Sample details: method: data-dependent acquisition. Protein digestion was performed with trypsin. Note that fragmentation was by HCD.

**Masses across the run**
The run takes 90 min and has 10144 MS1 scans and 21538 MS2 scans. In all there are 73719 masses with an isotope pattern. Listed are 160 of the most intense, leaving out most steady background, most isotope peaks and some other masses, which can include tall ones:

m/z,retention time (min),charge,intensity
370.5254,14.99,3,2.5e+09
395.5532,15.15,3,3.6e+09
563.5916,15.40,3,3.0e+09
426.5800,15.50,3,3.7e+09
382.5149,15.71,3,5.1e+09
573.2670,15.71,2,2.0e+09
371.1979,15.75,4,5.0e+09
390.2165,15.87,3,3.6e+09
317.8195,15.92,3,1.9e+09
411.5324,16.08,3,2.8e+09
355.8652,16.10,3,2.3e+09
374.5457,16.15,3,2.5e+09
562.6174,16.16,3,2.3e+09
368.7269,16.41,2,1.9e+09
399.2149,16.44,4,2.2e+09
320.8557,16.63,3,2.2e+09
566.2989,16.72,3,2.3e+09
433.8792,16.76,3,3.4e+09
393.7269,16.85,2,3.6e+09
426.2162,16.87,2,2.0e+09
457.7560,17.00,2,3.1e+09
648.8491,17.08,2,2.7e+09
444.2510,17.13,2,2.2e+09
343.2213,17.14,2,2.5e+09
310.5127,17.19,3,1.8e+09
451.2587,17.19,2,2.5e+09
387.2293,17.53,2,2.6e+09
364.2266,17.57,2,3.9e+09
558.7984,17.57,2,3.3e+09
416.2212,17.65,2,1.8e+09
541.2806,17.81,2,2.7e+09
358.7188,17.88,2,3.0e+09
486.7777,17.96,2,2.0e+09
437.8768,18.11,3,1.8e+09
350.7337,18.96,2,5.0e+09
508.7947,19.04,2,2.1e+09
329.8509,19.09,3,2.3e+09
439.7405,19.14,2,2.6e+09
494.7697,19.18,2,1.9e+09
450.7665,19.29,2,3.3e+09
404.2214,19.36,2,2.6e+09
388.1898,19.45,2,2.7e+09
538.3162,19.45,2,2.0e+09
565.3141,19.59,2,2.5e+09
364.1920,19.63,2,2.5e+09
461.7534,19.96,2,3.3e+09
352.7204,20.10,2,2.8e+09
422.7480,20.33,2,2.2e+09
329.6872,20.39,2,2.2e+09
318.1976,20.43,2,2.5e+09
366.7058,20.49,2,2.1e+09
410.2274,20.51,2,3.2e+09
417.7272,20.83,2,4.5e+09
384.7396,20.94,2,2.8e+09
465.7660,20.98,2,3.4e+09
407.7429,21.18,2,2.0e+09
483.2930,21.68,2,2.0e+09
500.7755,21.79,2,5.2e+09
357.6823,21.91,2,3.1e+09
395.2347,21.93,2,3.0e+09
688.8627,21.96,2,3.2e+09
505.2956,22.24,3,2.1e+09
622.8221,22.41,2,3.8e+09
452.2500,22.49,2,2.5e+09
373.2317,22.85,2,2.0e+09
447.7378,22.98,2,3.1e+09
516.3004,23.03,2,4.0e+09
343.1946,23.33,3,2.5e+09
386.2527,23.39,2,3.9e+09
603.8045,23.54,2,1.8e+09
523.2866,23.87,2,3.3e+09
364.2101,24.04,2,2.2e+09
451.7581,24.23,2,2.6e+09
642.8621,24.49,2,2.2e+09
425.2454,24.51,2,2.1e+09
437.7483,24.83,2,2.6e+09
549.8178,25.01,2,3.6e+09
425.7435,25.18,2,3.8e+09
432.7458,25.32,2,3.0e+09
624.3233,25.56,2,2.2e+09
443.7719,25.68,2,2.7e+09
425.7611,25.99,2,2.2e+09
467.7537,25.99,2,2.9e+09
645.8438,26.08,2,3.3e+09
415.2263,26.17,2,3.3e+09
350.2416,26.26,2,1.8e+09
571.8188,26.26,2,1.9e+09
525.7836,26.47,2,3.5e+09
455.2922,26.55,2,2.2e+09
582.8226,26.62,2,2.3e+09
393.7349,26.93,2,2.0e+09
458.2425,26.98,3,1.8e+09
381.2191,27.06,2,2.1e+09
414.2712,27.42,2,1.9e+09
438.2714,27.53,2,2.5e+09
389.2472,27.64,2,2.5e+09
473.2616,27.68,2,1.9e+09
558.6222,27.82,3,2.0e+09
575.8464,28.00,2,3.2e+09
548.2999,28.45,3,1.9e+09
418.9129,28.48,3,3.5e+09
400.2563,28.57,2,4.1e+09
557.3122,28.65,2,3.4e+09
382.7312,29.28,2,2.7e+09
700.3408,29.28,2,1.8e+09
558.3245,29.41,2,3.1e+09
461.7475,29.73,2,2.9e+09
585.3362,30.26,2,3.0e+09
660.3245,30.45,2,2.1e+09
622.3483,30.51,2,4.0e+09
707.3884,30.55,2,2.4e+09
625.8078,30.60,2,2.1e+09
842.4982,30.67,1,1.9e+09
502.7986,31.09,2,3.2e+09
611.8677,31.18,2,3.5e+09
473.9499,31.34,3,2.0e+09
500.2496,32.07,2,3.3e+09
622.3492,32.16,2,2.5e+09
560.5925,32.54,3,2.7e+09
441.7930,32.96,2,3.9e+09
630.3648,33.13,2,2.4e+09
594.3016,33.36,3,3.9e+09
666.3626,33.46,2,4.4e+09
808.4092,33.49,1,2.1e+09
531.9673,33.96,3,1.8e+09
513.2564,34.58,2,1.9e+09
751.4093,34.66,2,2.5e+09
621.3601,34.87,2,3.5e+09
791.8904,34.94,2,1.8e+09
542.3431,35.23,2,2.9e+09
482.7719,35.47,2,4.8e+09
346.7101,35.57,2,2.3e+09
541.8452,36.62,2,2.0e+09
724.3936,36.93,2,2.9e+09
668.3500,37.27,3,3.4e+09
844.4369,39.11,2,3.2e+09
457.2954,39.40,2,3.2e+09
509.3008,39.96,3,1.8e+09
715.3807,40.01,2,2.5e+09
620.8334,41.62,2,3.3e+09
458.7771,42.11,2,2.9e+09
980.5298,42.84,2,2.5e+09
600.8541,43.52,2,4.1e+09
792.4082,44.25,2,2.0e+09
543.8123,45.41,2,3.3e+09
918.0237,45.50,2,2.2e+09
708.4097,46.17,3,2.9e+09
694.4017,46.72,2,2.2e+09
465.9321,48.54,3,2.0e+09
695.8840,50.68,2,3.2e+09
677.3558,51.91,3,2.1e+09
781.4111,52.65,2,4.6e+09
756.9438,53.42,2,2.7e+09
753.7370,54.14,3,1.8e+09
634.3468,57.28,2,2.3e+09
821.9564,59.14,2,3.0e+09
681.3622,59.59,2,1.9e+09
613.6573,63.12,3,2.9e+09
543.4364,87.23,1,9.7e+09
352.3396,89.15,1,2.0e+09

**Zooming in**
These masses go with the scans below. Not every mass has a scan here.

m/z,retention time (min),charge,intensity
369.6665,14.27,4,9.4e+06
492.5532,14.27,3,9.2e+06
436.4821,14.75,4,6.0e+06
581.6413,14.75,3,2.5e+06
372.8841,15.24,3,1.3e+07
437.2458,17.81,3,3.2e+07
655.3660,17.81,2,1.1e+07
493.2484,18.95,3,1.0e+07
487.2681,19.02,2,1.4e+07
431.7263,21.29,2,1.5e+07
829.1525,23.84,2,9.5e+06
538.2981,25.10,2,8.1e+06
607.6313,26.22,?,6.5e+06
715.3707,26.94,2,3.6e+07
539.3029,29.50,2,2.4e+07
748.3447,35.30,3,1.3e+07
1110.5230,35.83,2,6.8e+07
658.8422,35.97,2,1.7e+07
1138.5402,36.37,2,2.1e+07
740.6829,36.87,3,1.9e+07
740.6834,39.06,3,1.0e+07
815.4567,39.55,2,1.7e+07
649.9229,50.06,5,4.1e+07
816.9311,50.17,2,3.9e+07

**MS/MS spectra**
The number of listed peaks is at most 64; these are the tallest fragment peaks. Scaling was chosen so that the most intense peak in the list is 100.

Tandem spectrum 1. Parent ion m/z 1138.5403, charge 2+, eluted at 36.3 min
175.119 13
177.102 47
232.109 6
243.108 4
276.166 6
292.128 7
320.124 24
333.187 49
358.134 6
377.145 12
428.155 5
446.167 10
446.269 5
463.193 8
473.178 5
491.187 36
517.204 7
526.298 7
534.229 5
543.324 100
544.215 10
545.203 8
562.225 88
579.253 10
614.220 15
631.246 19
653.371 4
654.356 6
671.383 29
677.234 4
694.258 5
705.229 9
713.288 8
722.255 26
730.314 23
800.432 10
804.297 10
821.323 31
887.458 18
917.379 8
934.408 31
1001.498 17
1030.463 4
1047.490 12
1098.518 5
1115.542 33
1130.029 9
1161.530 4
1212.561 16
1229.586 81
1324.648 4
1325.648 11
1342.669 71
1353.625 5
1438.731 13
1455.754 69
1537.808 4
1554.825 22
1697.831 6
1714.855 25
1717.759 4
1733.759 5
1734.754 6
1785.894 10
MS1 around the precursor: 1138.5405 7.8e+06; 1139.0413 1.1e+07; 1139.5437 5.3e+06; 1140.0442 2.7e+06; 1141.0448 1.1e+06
Candidates, best first:
- FD[+57.0215]GNAC[+57.0215]VILNNNSEQPIGTR, probability 0.55
- [+57.0215]-FDGNAC[+57.0215]VILNNNSEQPIGTR, probability 0.05
- [+57.0215]-FDGNAC[+57.0215]VLLNNNSEQPIGTR, probability 0.05
Peak annotations for the leading candidate:
175.12	y1
243.11	internal GNA
276.17	y2
292.13	a2
320.12	b2
333.19	y3
377.15	b3
446.27	y4
463.19	a4
473.18	b4-H2O
491.19	b4
526.30	y5-NH3
534.23	a5
543.32	y5
544.22	b5-H2O
545.20	b5-NH3
562.23	b5
653.37	y6-H2O
654.36	y6-NH3
671.38	y6
694.26	a6
705.23	b6-NH3
722.26	b6
800.43	y7
804.30	b7-NH3
821.32	b7
887.46	y8
917.38	b8-NH3
934.41	b8
1001.50	y9
1030.46	b9-NH3
1047.49	b9
1098.52	y10-NH3
1115.54	y10
1130.03	precursor-NH3 2+
1161.53	b10
1212.56	y11-NH3
1229.59	y11
1324.65	y12-H2O
1325.65	y12-NH3
1342.67	y12
1438.73	y13-NH3
1455.75	y13
1537.81	y14-NH3
1554.83	y14
1697.83	y15-NH3
1714.86	y15
1733.76	b15
1734.75	b15 isotope
1785.89	y16

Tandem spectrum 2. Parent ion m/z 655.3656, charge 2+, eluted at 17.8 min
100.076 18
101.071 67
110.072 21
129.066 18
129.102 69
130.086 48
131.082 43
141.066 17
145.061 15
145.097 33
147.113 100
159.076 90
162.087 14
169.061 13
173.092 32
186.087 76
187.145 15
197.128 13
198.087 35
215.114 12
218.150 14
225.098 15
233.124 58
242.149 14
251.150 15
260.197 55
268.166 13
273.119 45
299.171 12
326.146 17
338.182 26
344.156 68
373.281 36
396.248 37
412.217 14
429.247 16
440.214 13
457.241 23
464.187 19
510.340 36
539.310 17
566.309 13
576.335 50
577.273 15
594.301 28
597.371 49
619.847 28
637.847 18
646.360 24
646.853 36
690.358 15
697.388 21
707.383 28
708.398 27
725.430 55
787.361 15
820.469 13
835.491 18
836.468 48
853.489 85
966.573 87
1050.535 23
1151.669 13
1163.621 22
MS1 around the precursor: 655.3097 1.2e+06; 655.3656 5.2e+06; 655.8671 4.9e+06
Candidates, best first:
- ASGQLQQSHLLK, probability 0.99
Peak annotations:
101.07	imm. Q
110.07	imm. H
129.10	y1-H2O
130.09	y1-NH3
131.08	a2
141.07	b2-H2O
145.06	internal SG
147.11	y1
159.08	b2
186.09	internal GQ
198.09	b3-H2O
225.10	internal SH
242.15	internal QL
251.15	internal HL
260.20	y2
273.12	internal SGQ
299.17	internal GQL
326.15	b4-H2O
338.18	internal SHL
344.16	b4
373.28	y3
429.25	a5
440.21	b5-NH3
457.24	b5
510.34	y4
539.31	y9-NH3 2+
576.34	y10 2+
597.37	y5
619.85	y11 2+
646.36	precursor-H2O 2+
646.85	precursor-NH3 2+
708.40	y6-NH3
725.43	y6
836.47	y7-NH3
853.49	y7
966.57	y8
1050.54	b10
1163.62	b11

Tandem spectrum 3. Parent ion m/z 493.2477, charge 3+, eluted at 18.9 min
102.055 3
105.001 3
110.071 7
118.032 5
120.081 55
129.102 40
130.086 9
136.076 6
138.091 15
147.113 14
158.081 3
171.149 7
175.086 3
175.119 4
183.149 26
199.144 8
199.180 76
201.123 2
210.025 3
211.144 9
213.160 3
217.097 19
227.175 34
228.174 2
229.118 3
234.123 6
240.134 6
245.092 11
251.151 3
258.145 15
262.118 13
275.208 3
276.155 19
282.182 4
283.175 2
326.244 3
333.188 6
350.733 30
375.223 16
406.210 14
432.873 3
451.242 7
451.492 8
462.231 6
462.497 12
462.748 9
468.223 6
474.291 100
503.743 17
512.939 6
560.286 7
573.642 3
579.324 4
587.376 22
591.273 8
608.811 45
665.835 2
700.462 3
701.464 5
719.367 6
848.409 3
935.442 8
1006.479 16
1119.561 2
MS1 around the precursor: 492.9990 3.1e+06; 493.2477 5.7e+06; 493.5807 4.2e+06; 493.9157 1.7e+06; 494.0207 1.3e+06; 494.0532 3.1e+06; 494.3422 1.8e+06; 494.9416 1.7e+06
Candidates, best first:
- FNPIASEKEEGTR, probability 0.99
Peak annotations:
102.06	imm. E
120.08	imm. F
175.12	y1
234.12	a2
245.09	b2-NH3
262.12	b2
282.18	internal PIA
333.19	y3
406.21	y11 3+
462.23	y4
468.22	y8 2+
503.74	y9 2+
560.29	y10 2+
591.27	y5
608.81	y11 2+
665.84	y12 2+
719.37	y6
848.41	y7
935.44	y8
1006.48	y9
1119.56	y10

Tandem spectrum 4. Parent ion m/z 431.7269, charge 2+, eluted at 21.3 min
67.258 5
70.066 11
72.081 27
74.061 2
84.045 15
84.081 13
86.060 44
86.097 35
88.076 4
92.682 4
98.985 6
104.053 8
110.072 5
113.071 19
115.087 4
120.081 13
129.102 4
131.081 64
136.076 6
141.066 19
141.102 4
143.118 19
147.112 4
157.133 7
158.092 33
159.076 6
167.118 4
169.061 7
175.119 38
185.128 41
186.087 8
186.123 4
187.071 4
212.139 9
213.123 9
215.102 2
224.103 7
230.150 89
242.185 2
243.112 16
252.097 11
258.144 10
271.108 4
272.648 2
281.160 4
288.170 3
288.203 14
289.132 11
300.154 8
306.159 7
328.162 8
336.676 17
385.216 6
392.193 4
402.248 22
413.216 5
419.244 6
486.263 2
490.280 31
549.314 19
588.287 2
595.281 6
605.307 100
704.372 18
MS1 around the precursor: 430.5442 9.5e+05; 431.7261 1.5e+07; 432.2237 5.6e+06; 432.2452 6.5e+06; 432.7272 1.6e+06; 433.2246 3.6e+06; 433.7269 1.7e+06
Candidates, best first:
- [+57.0215]-TVDALMR, probability 0.85
Peak annotations:
72.08	imm. V
74.06	imm. T
86.10	imm. L/I
104.05	imm. M
131.08	a1
157.13	internal AL-CO
158.09	y1-NH3
159.08	b1
175.12	y1
185.13	internal AL
187.07	internal DA
215.10	internal VD
230.15	a2
258.14	b2
289.13	y2-NH3
300.15	internal DAL
306.16	y2
419.24	y3
490.28	y4
605.31	y5
704.37	y6

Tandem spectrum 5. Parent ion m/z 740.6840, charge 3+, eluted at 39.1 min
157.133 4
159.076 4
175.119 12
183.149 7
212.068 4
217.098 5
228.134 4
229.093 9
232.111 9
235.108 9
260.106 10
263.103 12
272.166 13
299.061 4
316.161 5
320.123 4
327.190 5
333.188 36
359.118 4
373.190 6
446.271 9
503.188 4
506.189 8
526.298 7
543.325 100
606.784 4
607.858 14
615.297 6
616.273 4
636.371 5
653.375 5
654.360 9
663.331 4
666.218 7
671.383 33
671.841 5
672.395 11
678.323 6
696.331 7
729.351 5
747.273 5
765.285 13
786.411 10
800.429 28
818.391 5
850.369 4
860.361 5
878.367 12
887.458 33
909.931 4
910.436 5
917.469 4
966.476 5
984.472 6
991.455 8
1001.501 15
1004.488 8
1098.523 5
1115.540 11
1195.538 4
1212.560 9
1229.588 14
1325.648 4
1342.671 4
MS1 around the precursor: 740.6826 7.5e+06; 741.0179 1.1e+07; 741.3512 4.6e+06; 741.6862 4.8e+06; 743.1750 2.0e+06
Candidates, best first:
- FDGN[+0.9840]AC[+57.0215]VILNNNSEQPIGTR, probability 0.50
- FDGN[+0.9840]AC[+57.0215]VLLNNNSEQPIGTR, probability 0.50
These differ only by I and L, which have the same mass.
Peak annotations for the leading candidate:
159.08	internal GT
175.12	y1
228.13	internal LN
229.09	internal NN
232.11	internal C[+57.0215]V-CO
235.11	a2
260.11	internal C[+57.0215]V
263.10	b2
272.17	y5 2+
316.16	y3-NH3
320.12	b3
327.19	y6-H2O 2+
333.19	y3
359.12	internal DGN[+0.9840]A
373.19	internal C[+57.0215]VI
446.27	y4
506.19	b5
526.30	y5-NH3
543.33	y5
606.78	y11-NH3 2+
615.30	y11 2+
653.38	y6-H2O
654.36	y6-NH3
663.33	y12-NH3 2+
666.22	b6
671.38	y6
671.84	y12 2+
747.27	b7-H2O
765.29	b7
800.43	y7
860.36	b8-H2O
878.37	b8
887.46	y8
984.47	y9-NH3
991.46	b9
1001.50	y9
1098.52	y10-NH3
1115.54	y10
1212.56	y11-NH3
1229.59	y11
1325.65	y12-NH3
1342.67	y12

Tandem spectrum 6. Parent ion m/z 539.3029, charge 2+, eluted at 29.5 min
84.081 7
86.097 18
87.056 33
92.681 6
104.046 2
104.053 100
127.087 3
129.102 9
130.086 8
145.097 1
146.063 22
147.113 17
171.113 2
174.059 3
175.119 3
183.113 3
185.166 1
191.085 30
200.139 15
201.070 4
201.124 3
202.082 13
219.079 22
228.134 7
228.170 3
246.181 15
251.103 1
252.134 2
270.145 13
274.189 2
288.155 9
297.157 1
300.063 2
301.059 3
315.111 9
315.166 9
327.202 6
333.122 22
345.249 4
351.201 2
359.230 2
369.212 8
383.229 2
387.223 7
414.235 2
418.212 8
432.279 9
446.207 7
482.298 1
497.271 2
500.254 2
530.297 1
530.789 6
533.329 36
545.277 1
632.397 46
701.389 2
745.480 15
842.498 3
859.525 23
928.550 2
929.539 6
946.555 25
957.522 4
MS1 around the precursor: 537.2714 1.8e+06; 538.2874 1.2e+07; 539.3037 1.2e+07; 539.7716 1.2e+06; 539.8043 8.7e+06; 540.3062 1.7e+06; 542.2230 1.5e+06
Candidates, best first:
- MSNLVTSVVK, probability 0.99
Peak annotations:
84.08	imm. K-NH3
86.10	imm. L/I
87.06	imm. N
104.05	imm. M
129.10	y1-H2O
130.09	y1-NH3
147.11	y1
183.11	internal VT-H2O
191.09	a2
200.14	internal NL-CO
201.07	b2-H2O
201.12	internal VT
202.08	internal SN
219.08	b2
228.13	internal NL
228.17	y2-H2O
246.18	y2
270.15	internal VTS-H2O
288.16	internal VTS
297.16	internal SNL-H2O
315.11	b3-H2O
315.17	internal SNL
327.20	internal NLV
333.12	b3
345.25	y3
387.22	internal VTSV
414.24	internal SNLV
418.21	a4
432.28	y4
446.21	b4
530.30	precursor-H2O 2+
530.79	precursor-NH3 2+
533.33	y5
545.28	b5
632.40	y6
745.48	y7
842.50	y8-NH3
859.53	y8
928.55	y9-H2O
946.56	y9

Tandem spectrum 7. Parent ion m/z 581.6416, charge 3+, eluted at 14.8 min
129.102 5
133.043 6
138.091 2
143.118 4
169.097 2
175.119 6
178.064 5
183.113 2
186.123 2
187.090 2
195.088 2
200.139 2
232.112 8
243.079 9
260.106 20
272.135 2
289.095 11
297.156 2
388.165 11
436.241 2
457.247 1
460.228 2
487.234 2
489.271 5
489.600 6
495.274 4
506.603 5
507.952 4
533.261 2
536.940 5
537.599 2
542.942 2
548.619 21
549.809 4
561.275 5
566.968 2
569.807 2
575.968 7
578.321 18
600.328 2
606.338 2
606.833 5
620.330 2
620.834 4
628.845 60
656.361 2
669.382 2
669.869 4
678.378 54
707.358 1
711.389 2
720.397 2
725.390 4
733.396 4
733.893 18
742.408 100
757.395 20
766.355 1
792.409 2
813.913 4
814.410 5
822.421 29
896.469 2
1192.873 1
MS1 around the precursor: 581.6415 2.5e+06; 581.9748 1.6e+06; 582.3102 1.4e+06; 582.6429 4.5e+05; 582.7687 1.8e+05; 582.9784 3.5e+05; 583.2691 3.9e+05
Candidates, best first:
- VC[+57.0215]QVTGK[+57.0215]RPVTGNNR, probability 0.90
Peak annotations:
133.04	imm. C(cam)
175.12	y1
232.11	a2
260.11	b2
272.14	y2-NH3
289.10	internal C[+57.0215]Q
388.17	b3
457.25	y8 2+
460.23	y4
487.23	b4
495.27	y13 3+
548.62	y14 3+
549.81	y9 2+
561.28	y5
569.81	y10-NH3 2+
575.97	precursor-NH3 3+
578.32	y10 2+
620.33	y11-NH3 2+
628.85	y11 2+
669.87	y12-NH3 2+
678.38	y12 2+
733.40	y13-H2O 2+
733.89	y13-NH3 2+
742.41	y13 2+
757.40	y7
813.91	y14-NH3 2+
814.41	y14-NH3 2+ isotope
822.42	y14 2+
896.47	y8-NH3

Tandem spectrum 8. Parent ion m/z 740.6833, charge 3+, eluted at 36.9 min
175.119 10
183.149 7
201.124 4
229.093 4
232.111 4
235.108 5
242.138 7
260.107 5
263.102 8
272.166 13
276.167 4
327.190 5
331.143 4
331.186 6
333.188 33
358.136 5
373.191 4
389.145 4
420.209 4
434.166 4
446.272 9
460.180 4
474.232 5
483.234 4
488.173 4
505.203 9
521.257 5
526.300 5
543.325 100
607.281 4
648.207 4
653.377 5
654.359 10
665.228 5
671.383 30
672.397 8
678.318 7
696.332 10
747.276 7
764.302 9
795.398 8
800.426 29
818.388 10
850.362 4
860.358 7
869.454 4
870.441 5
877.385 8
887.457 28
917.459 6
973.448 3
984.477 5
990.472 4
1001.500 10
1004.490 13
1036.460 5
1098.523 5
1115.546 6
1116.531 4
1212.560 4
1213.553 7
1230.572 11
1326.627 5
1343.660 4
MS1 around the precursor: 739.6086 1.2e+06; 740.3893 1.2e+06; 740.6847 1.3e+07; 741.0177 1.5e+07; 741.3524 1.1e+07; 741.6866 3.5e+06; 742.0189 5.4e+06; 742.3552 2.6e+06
Candidates, best first:
- FDGNAC[+57.0215]VILN[+0.9840]NNSEQPIGTR, probability 0.35
- FDGNAC[+57.0215]VLLN[+0.9840]NNSEQPIGTR, probability 0.35
- FDGNAC[+57.0215]VILNN[+0.9840]NSEQPIGTR, probability 0.25
Peak annotations for the leading candidate:
175.12	y1
229.09	internal NN
232.11	internal C[+57.0215]V-CO
235.11	a2
260.11	internal C[+57.0215]V
263.10	b2
272.17	y5 2+
276.17	y2
327.19	y6-H2O 2+
331.14	internal AC[+57.0215]V
333.19	y3
358.14	internal DGNA
373.19	internal C[+57.0215]VI
434.17	b4
446.27	y4
488.17	b5-NH3
505.20	b5
526.30	y5-NH3
543.33	y5
607.28	y11-NH3 2+
648.21	b6-NH3
653.38	y6-H2O
654.36	y6-NH3
665.23	b6
671.38	y6
747.28	b7-NH3
764.30	b7
800.43	y7
860.36	b8-NH3
869.45	y8-H2O
877.39	b8
887.46	y8
973.45	b9-NH3
984.48	y9-NH3
990.47	b9
1001.50	y9
1098.52	y10-NH3
1115.55	y10
1212.56	y11-H2O
1213.55	y11-NH3
1230.57	y11
1326.63	y12-NH3
1343.66	y12

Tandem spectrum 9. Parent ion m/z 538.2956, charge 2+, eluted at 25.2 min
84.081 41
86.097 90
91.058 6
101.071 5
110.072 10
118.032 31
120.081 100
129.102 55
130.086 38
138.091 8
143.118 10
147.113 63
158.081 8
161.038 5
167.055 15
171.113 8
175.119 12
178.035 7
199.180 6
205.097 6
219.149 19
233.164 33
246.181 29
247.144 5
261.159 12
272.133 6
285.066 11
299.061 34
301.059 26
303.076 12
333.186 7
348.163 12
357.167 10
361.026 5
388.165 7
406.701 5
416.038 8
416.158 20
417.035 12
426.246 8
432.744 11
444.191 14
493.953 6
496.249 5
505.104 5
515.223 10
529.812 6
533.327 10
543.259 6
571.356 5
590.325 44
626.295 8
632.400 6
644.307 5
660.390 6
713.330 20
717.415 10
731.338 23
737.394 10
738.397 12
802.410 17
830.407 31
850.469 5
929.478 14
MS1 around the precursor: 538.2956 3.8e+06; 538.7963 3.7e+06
Against scan 6, this peptide measures about 2.01 Da lighter. Shared peaks include scan 6's y1, y2, y5 and y6. Shifted by that mass: scan 6's b4 to 444.19, b5 to 543.26.
Candidates, best first:
- M[+15.9949]S[-18.0106]NLVTSVVK, probability 0.85
Peak annotations:
84.08	imm. K-NH3
86.10	imm. L/I
129.10	y1-H2O
130.09	y1-NH3
147.11	y1
246.18	y2
444.19	b4
533.33	y5
543.26	b5
626.30	b6-H2O
632.40	y6
644.31	b6
713.33	b7-H2O
731.34	b7
802.41	a8
830.41	b8
929.48	b9

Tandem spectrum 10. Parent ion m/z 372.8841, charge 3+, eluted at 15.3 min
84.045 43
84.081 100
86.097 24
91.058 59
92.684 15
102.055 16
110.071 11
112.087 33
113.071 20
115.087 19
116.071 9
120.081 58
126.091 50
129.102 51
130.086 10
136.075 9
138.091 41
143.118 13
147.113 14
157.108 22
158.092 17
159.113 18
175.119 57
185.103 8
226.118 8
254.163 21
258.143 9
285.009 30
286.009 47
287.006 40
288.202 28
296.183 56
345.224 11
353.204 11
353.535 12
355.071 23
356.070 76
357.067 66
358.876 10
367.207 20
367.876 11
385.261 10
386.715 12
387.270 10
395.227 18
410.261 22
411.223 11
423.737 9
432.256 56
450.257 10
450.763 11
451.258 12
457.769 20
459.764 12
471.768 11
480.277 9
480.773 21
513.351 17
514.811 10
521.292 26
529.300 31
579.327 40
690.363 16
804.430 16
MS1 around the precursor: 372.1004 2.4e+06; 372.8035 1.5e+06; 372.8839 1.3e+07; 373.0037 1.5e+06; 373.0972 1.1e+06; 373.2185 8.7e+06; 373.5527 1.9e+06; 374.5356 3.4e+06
Candidates, best first:
- RRPQFSK[+42.0106]R, probability 0.90
Peak annotations:
84.05	imm. Q-NH3
112.09	imm. R-NH3
120.08	imm. F
126.09	imm. K(ac)-NH3
143.12	imm. K(ac)
157.11	b2 2+
158.09	y1-NH3
175.12	y1
296.18	b2-NH3
345.22	y2
367.21	precursor-NH3 3+
386.72	b6 2+
410.26	b3
432.26	y3
471.77	b7 2+
480.77	y7 2+
521.29	b4-NH3
579.33	y4
690.36	y5-NH3
804.43	y6

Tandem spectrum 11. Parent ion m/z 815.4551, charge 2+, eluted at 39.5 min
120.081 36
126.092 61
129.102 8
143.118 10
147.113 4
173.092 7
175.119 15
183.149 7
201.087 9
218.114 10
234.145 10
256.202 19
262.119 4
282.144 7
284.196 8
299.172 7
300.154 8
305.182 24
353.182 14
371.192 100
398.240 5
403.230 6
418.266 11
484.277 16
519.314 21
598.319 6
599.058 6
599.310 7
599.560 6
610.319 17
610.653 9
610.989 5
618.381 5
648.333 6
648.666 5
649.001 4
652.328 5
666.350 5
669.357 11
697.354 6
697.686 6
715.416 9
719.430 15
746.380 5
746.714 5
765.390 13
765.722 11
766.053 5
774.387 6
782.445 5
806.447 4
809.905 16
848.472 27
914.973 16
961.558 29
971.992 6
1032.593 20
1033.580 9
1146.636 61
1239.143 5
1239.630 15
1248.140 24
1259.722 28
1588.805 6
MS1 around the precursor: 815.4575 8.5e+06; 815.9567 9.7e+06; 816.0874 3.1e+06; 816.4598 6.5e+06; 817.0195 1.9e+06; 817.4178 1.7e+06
Candidates, best first:
- AEK[+42.0106]INALETVTIASK, probability 0.90
Peak annotations:
126.09	imm. K(ac)-NH3
129.10	y1-H2O
143.12	imm. K(ac)
147.11	y1
173.09	a2
201.09	b2
234.15	y2
256.20	internal K[+42.0106]I-CO
282.14	internal EK[+42.0106]-H2O
284.20	internal K[+42.0106]I
299.17	internal INA
300.15	internal EK[+42.0106]
305.18	y3
353.18	b3-H2O
371.19	b3
398.24	internal K[+42.0106]IN
418.27	y4
484.28	b4
519.31	y5
598.32	b5
618.38	y6
652.33	b6-NH3
669.36	b6
715.42	y13 2+
719.43	y7
782.45	b7
806.45	precursor-H2O 2+
848.47	y8
961.56	y9
1032.59	y10
1146.64	y11
1259.72	y12

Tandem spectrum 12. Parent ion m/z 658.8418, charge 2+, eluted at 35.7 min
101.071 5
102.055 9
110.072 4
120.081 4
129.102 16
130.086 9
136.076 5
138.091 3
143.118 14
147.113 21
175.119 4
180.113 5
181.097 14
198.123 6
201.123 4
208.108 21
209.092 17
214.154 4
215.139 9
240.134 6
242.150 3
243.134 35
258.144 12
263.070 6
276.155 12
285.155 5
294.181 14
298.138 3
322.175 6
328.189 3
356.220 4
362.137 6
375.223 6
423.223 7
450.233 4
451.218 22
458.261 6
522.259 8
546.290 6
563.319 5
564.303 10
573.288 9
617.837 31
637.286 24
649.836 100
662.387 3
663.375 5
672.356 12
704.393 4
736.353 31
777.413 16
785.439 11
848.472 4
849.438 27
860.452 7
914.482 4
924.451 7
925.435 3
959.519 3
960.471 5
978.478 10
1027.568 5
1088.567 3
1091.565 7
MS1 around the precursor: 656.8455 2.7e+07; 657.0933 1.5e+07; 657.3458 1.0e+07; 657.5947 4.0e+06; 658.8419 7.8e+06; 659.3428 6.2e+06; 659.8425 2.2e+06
Candidates, best first:
- QPLELVDM[+15.9949]VEK, probability 0.99
Peak annotations:
101.07	a1
102.06	imm. E
129.10	y1-H2O
130.09	y1-NH3
147.11	y1
198.12	a2
208.11	b2-H2O
209.09	b2-NH3
215.14	internal LE-CO
243.13	internal LE
258.14	y2-H2O
263.07	internal DM[+15.9949]
276.16	y2
322.18	b3-NH3
328.19	internal LVD
356.22	internal LEL
362.14	internal VDM[+15.9949]
375.22	y3
450.23	b4-H2O
451.22	b4-NH3
458.26	y4-CH4SO
522.26	y4
546.29	y9 2+
563.32	b5-H2O
564.30	b5-NH3
573.29	y5-CH4SO
637.29	y5
649.84	precursor-H2O 2+
662.39	b6-H2O
663.38	b6-NH3
672.36	y6-CH4SO
736.35	y6
777.41	b7-H2O
785.44	y7-CH4SO
849.44	y7
914.48	y8-CH4SO
924.45	b8-H2O
925.44	b8-NH3
960.47	y8-H2O
978.48	y8
1027.57	y9-CH4SO
1091.57	y9

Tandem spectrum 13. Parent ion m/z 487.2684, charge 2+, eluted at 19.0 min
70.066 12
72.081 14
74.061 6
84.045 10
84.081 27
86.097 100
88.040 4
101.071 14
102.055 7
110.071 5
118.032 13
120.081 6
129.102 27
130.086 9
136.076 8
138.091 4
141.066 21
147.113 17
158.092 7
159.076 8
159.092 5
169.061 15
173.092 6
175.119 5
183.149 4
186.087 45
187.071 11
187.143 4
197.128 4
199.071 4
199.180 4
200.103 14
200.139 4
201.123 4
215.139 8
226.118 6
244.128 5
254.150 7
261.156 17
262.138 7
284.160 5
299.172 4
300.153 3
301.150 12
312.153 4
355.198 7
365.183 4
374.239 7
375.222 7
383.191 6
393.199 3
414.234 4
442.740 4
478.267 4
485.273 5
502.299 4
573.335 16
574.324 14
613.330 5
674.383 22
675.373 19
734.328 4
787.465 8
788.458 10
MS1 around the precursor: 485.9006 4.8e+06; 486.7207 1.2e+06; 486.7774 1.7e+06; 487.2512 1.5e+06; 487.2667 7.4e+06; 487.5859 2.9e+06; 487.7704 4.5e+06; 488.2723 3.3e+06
Candidates, best first:
- AN[+0.9840]LTAQINK, probability 0.50
Peak annotations:
74.06	imm. T
84.05	imm. Q-NH3
84.08	imm. K-NH3
86.10	imm. L/I
101.07	imm. Q
129.10	y1-H2O
130.09	y1-NH3
147.11	y1
159.08	a2
169.06	b2-H2O
187.07	b2
244.13	y2-NH3
261.16	y2
300.15	b3
301.15	internal TAQ
374.24	y3
383.19	b4-H2O
414.23	internal LTAQ
478.27	precursor-H2O 2+
485.27	y4-NH3
502.30	y4
573.34	y5
674.38	y6
787.47	y7

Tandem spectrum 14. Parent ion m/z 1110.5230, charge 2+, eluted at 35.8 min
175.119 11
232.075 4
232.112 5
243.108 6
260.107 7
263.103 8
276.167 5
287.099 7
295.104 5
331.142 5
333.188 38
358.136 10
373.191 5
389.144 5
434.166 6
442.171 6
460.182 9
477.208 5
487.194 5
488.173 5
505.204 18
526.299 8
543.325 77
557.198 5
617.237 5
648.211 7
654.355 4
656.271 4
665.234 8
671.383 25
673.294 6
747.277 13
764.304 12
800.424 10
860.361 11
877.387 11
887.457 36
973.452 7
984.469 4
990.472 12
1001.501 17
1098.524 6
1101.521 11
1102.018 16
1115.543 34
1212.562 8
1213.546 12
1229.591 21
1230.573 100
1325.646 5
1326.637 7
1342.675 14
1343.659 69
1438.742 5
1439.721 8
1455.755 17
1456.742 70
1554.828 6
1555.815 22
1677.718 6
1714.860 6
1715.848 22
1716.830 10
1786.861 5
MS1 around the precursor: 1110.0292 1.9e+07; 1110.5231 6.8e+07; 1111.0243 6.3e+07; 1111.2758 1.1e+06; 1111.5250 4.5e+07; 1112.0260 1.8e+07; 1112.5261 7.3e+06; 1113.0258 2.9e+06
Candidates, best first:
- FDGNAC[+57.0215]VILN[+0.9840]NNSEQPIGTR, probability 0.50
- FDGNAC[+57.0215]VLLN[+0.9840]NNSEQPIGTR, probability 0.50
These differ only by I and L, which have the same mass.
Peak annotations for the leading candidate:
175.12	y1
232.08	internal AC[+57.0215]
232.11	internal C[+57.0215]V-CO
243.11	internal GNA
260.11	internal C[+57.0215]V
263.10	b2
276.17	y2
287.10	internal DGN
331.14	internal AC[+57.0215]V
333.19	y3
358.14	internal DGNA
373.19	internal C[+57.0215]VI
434.17	b4
477.21	a5
487.19	b5-H2O
488.17	b5-NH3
505.20	b5
526.30	y5-NH3
543.33	y5
648.21	b6-NH3
654.36	y6-NH3
665.23	b6
671.38	y6
747.28	b7-NH3
764.30	b7
800.42	y7
860.36	b8-NH3
877.39	b8
887.46	y8
973.45	b9-NH3
984.47	y9-NH3
990.47	b9
1001.50	y9
1098.52	y10-NH3
1101.52	precursor-H2O 2+
1102.02	precursor-NH3 2+
1115.54	y10
1212.56	y11-H2O
1213.55	y11-NH3
1230.57	y11
1325.65	y12-H2O
1326.64	y12-NH3
1343.66	y12
1438.74	y13-H2O
1439.72	y13-NH3
1456.74	y13
1555.82	y14
1677.72	b15
1715.85	y15
1786.86	y16

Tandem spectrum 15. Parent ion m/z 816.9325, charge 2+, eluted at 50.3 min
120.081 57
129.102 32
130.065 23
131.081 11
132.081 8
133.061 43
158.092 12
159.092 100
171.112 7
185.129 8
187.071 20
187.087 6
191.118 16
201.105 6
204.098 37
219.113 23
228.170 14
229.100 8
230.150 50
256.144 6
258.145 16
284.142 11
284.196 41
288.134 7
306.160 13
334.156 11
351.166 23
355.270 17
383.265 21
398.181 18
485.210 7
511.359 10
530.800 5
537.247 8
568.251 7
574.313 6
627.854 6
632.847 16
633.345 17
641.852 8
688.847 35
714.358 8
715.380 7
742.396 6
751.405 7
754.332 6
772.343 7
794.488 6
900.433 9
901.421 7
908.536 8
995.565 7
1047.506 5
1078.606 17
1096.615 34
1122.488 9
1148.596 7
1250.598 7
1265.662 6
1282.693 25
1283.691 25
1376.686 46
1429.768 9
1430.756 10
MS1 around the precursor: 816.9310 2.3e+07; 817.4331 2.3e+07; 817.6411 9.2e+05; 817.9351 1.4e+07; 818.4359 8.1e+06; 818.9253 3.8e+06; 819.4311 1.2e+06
Candidates, best first:
- LGIVKPWNSTWFAN, probability 0.99
Peak annotations:
120.08	imm. F
133.06	y1
159.09	imm. W
171.11	b2
187.07	y2-NH3
191.12	internal FA-CO
204.10	y2
219.11	internal FA
228.17	internal VK
284.20	b3
288.13	internal TW
306.16	internal WF-CO
334.16	internal WF
351.17	y3
355.27	a4
383.27	b4
398.18	internal PWN
485.21	internal PWNS
511.36	b5
537.25	y4
632.85	b11-H2O 2+
633.35	b11-H2O 2+ isotope
641.85	b11 2+
715.38	b12 2+
742.40	b13-NH3 2+
772.34	internal PWNSTW
794.49	b7
908.54	b8
995.57	b9
1078.61	b10-H2O
1096.62	b10
1250.60	y10
1265.66	b11-NH3
1282.69	b11
1283.69	b11 isotope
1429.77	b12

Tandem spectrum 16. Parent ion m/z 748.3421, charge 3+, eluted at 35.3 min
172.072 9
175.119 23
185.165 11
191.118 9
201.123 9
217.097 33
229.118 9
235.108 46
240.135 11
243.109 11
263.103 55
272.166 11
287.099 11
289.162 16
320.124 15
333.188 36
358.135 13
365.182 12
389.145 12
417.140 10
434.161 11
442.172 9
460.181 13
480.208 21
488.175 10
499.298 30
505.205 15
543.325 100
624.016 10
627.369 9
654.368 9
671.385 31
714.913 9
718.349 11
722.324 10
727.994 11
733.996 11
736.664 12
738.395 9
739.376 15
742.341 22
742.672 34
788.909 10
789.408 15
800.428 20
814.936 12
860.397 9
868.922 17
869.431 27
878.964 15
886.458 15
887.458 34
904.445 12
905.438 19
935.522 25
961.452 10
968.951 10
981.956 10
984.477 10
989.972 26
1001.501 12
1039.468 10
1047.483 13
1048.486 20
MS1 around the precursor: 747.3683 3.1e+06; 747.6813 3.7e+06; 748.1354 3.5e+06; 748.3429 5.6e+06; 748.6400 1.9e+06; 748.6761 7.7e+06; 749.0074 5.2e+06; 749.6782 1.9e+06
Candidates, best first: unassigned

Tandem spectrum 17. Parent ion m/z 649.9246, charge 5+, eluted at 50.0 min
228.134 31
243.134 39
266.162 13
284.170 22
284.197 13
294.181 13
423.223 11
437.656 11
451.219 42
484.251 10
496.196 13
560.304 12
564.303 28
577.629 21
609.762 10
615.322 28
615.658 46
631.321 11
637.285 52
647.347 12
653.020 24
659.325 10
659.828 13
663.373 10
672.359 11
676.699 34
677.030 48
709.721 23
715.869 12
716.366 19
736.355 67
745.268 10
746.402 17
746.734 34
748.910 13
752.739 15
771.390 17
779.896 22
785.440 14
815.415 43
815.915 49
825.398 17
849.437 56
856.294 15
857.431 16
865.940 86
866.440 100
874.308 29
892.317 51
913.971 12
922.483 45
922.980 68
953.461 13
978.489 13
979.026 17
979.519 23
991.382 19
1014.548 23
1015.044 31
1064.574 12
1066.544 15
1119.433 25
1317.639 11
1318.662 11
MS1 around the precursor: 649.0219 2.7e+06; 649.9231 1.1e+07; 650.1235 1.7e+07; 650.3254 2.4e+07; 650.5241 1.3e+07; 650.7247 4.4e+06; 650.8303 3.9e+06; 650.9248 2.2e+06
Candidates, best first:
- [+43.0058]-GTNDSGSTEVQVALLTAQINHLQGHFAEHK, probability 0.60
Peak annotations:
228.13	internal VQ
266.16	y2-H2O
284.17	y2
284.20	internal VAL
484.25	y4
577.63	y15 3+
615.32	y16 3+
615.66	y16 3+ isotope
631.32	y5
653.02	y17 3+
659.33	y11 2+
659.83	y11 2+ isotope
676.70	y18 3+
677.03	y18 3+ isotope
709.72	y19 3+
715.87	y12 2+
716.37	y12 2+ isotope
745.27	b8-H2O
771.39	y13-NH3 2+
779.90	y13 2+
785.44	y21 3+
815.42	y14 2+
815.92	y14 2+ isotope
825.40	y7
857.43	y15-NH3 2+
865.94	y15 2+
866.44	y15 2+ isotope
874.31	b9-H2O
892.32	b9
913.97	y16-NH3 2+
922.48	y16 2+
922.98	y16 2+ isotope
953.46	y8
979.03	y17 2+
979.52	y17 2+ isotope
1014.55	y18 2+
1015.04	y18 2+ isotope
1066.54	y9
1317.64	y11

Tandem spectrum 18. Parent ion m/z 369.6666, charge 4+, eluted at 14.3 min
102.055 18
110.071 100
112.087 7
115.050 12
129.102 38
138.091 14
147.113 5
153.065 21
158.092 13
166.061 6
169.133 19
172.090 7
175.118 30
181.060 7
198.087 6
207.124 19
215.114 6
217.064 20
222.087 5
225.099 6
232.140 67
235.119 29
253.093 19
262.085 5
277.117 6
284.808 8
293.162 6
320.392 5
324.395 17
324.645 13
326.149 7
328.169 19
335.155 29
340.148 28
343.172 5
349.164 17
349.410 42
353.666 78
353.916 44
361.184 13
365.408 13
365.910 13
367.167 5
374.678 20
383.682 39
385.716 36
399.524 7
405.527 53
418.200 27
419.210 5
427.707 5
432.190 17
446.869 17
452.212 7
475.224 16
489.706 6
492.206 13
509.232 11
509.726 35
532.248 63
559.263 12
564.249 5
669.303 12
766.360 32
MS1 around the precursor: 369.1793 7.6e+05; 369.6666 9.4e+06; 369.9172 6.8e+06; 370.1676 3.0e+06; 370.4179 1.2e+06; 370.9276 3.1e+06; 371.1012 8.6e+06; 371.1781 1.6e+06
Candidates, best first:
- M[+15.9949]NPVDHPHGGGEGR, probability 0.95
Peak annotations:
102.06	imm. E
110.07	imm. H
112.09	imm. R-NH3
115.05	internal GG
158.09	y1-NH3
172.09	y3-H2O 2+
175.12	y1
198.09	b2-CH4SO
207.12	internal HP-CO
215.11	y2-NH3
225.10	internal DH-CO
232.14	y2
235.12	internal HP
253.09	internal DH
262.09	b2
326.15	y7-H2O 2+
335.16	y7 2+
340.15	y10 3+
343.17	y3-H2O
349.16	internal PHGG
353.67	precursor-CH4SO 4+
353.92	precursor-CH4SO 4+ isotope
361.18	y3
365.41	precursor-NH3 4+
374.68	y8-H2O 2+
383.68	y8 2+
405.53	y12 3+
418.20	y4
452.21	y9 2+
475.22	y5
492.21	b9-H2O 2+
509.23	b5-CH4SO
509.73	y10 2+
532.25	y6
559.26	y11 2+
669.30	y7
766.36	y8

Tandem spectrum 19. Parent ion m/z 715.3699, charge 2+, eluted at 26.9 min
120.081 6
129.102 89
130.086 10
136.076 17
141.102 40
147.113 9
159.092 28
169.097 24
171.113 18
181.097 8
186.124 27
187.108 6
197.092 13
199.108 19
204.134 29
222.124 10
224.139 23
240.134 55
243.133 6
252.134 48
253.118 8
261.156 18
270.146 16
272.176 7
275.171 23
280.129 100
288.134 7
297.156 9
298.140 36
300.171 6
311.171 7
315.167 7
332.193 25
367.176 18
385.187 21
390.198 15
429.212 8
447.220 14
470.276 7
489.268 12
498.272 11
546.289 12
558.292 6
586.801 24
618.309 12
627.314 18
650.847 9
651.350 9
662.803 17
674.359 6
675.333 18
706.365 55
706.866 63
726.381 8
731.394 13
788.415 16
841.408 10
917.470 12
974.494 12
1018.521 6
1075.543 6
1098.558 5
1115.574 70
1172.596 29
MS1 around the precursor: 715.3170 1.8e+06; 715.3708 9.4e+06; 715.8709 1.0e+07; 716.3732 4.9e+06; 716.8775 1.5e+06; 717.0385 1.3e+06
Candidates, best first:
- EK[+57.0215]PTWLEVDAGK, probability 0.55
- [+57.0215]-EKPTWLEVDAGK, probability 0.15
These differ only in where the modification sits.
Peak annotations for the leading candidate:
129.10	y1-H2O
130.09	y1-NH3
147.11	y1
159.09	imm. W
186.12	y2-H2O
187.11	y2-NH3
204.13	y2
275.17	y3
297.16	b2-H2O
298.14	b2-NH3
315.17	b2
367.18	internal PTW-H2O
385.19	internal PTW
390.20	y4
429.21	internal WLE
489.27	y5
498.27	internal PTWL
558.29	y10 2+
618.31	y6
627.31	internal PTWLE
650.85	y11 2+
651.35	y11 2+ isotope
706.37	precursor-H2O 2+
706.87	precursor-H2O 2+ isotope
726.38	internal PTWLEV
731.39	y7
917.47	y8
1018.52	y9
1115.57	y10

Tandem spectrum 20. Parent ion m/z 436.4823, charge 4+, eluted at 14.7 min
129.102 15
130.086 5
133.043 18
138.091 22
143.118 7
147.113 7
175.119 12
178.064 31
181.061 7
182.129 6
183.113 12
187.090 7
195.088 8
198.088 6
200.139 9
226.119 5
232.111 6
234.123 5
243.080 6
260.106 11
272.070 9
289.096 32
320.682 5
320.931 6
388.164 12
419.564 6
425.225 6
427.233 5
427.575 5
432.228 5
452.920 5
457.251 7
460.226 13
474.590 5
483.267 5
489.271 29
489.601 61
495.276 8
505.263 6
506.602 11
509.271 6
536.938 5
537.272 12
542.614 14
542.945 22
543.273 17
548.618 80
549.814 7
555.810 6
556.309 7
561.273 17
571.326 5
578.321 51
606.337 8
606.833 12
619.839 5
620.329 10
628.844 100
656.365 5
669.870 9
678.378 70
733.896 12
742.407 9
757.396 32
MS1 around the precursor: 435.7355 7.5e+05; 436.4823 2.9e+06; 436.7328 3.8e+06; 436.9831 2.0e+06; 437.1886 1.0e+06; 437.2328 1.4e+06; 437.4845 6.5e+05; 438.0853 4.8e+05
The same neutral mass as scan 7, at another charge and at about the same time. Shared peaks include that scan's y8 2+, y9 2+, y10 2+, y11 2+, y12 2+, y13 2+, y13 3+ and y14 3+.
Candidates, best first:
- VC[+57.0215]QVTGK[+57.0215]RPVTGNNR, probability 0.90
Peak annotations:
133.04	imm. C(cam)
175.12	y1
232.11	a2
260.11	b2
289.10	internal C[+57.0215]Q
388.16	b3
419.56	y11 3+
432.23	precursor-NH3 4+
457.25	y8 2+
460.23	y4
495.28	y13 3+
548.62	y14 3+
549.81	y9 2+
561.27	y5
578.32	y10 2+
619.84	y11-H2O 2+
620.33	y11-NH3 2+
628.84	y11 2+
669.87	y12-NH3 2+
678.38	y12 2+
733.90	y13-NH3 2+
742.41	y13 2+
757.40	y7

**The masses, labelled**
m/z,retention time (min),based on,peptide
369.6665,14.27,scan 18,M[+15.9949]NPVDHPHGGGEGR
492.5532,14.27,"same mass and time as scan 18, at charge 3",M[+15.9949]NPVDHPHGGGEGR
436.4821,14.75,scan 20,VC[+57.0215]QVTGK[+57.0215]RPVTGNNR
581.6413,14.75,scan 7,VC[+57.0215]QVTGK[+57.0215]RPVTGNNR
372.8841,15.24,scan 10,RRPQFSK[+42.0106]R
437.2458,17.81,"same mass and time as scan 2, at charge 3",ASGQLQQSHLLK
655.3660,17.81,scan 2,ASGQLQQSHLLK
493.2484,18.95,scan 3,FNPIASEKEEGTR
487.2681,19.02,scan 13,AN[+0.9840]LTAQINK (uncertain)
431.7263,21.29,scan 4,[+57.0215]-TVDALMR
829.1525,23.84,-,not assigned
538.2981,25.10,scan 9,M[+15.9949]S[-18.0106]NLVTSVVK
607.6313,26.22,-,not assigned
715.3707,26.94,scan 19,EK[+57.0215]PTWLEVDAGK (uncertain)
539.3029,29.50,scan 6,MSNLVTSVVK
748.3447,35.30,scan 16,not assigned
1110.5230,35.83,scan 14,FDGNAC[+57.0215]VILN[+0.9840]NNSEQPIGTR (I or L uncertain)
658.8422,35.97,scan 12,QPLELVDM[+15.9949]VEK
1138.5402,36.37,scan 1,FD[+57.0215]GNAC[+57.0215]VILNNNSEQPIGTR (uncertain)
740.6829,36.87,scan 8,FDGNAC[+57.0215]VILN[+0.9840]NNSEQPIGTR (site uncertain)
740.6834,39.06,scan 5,FDGN[+0.9840]AC[+57.0215]VILNNNSEQPIGTR (I or L uncertain)
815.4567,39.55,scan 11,AEK[+42.0106]INALETVTIASK
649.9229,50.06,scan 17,[+43.0058]-GTNDSGSTEVQVALLTAQINHLQGHFAEHK (uncertain)
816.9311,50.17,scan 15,LGIVKPWNSTWFAN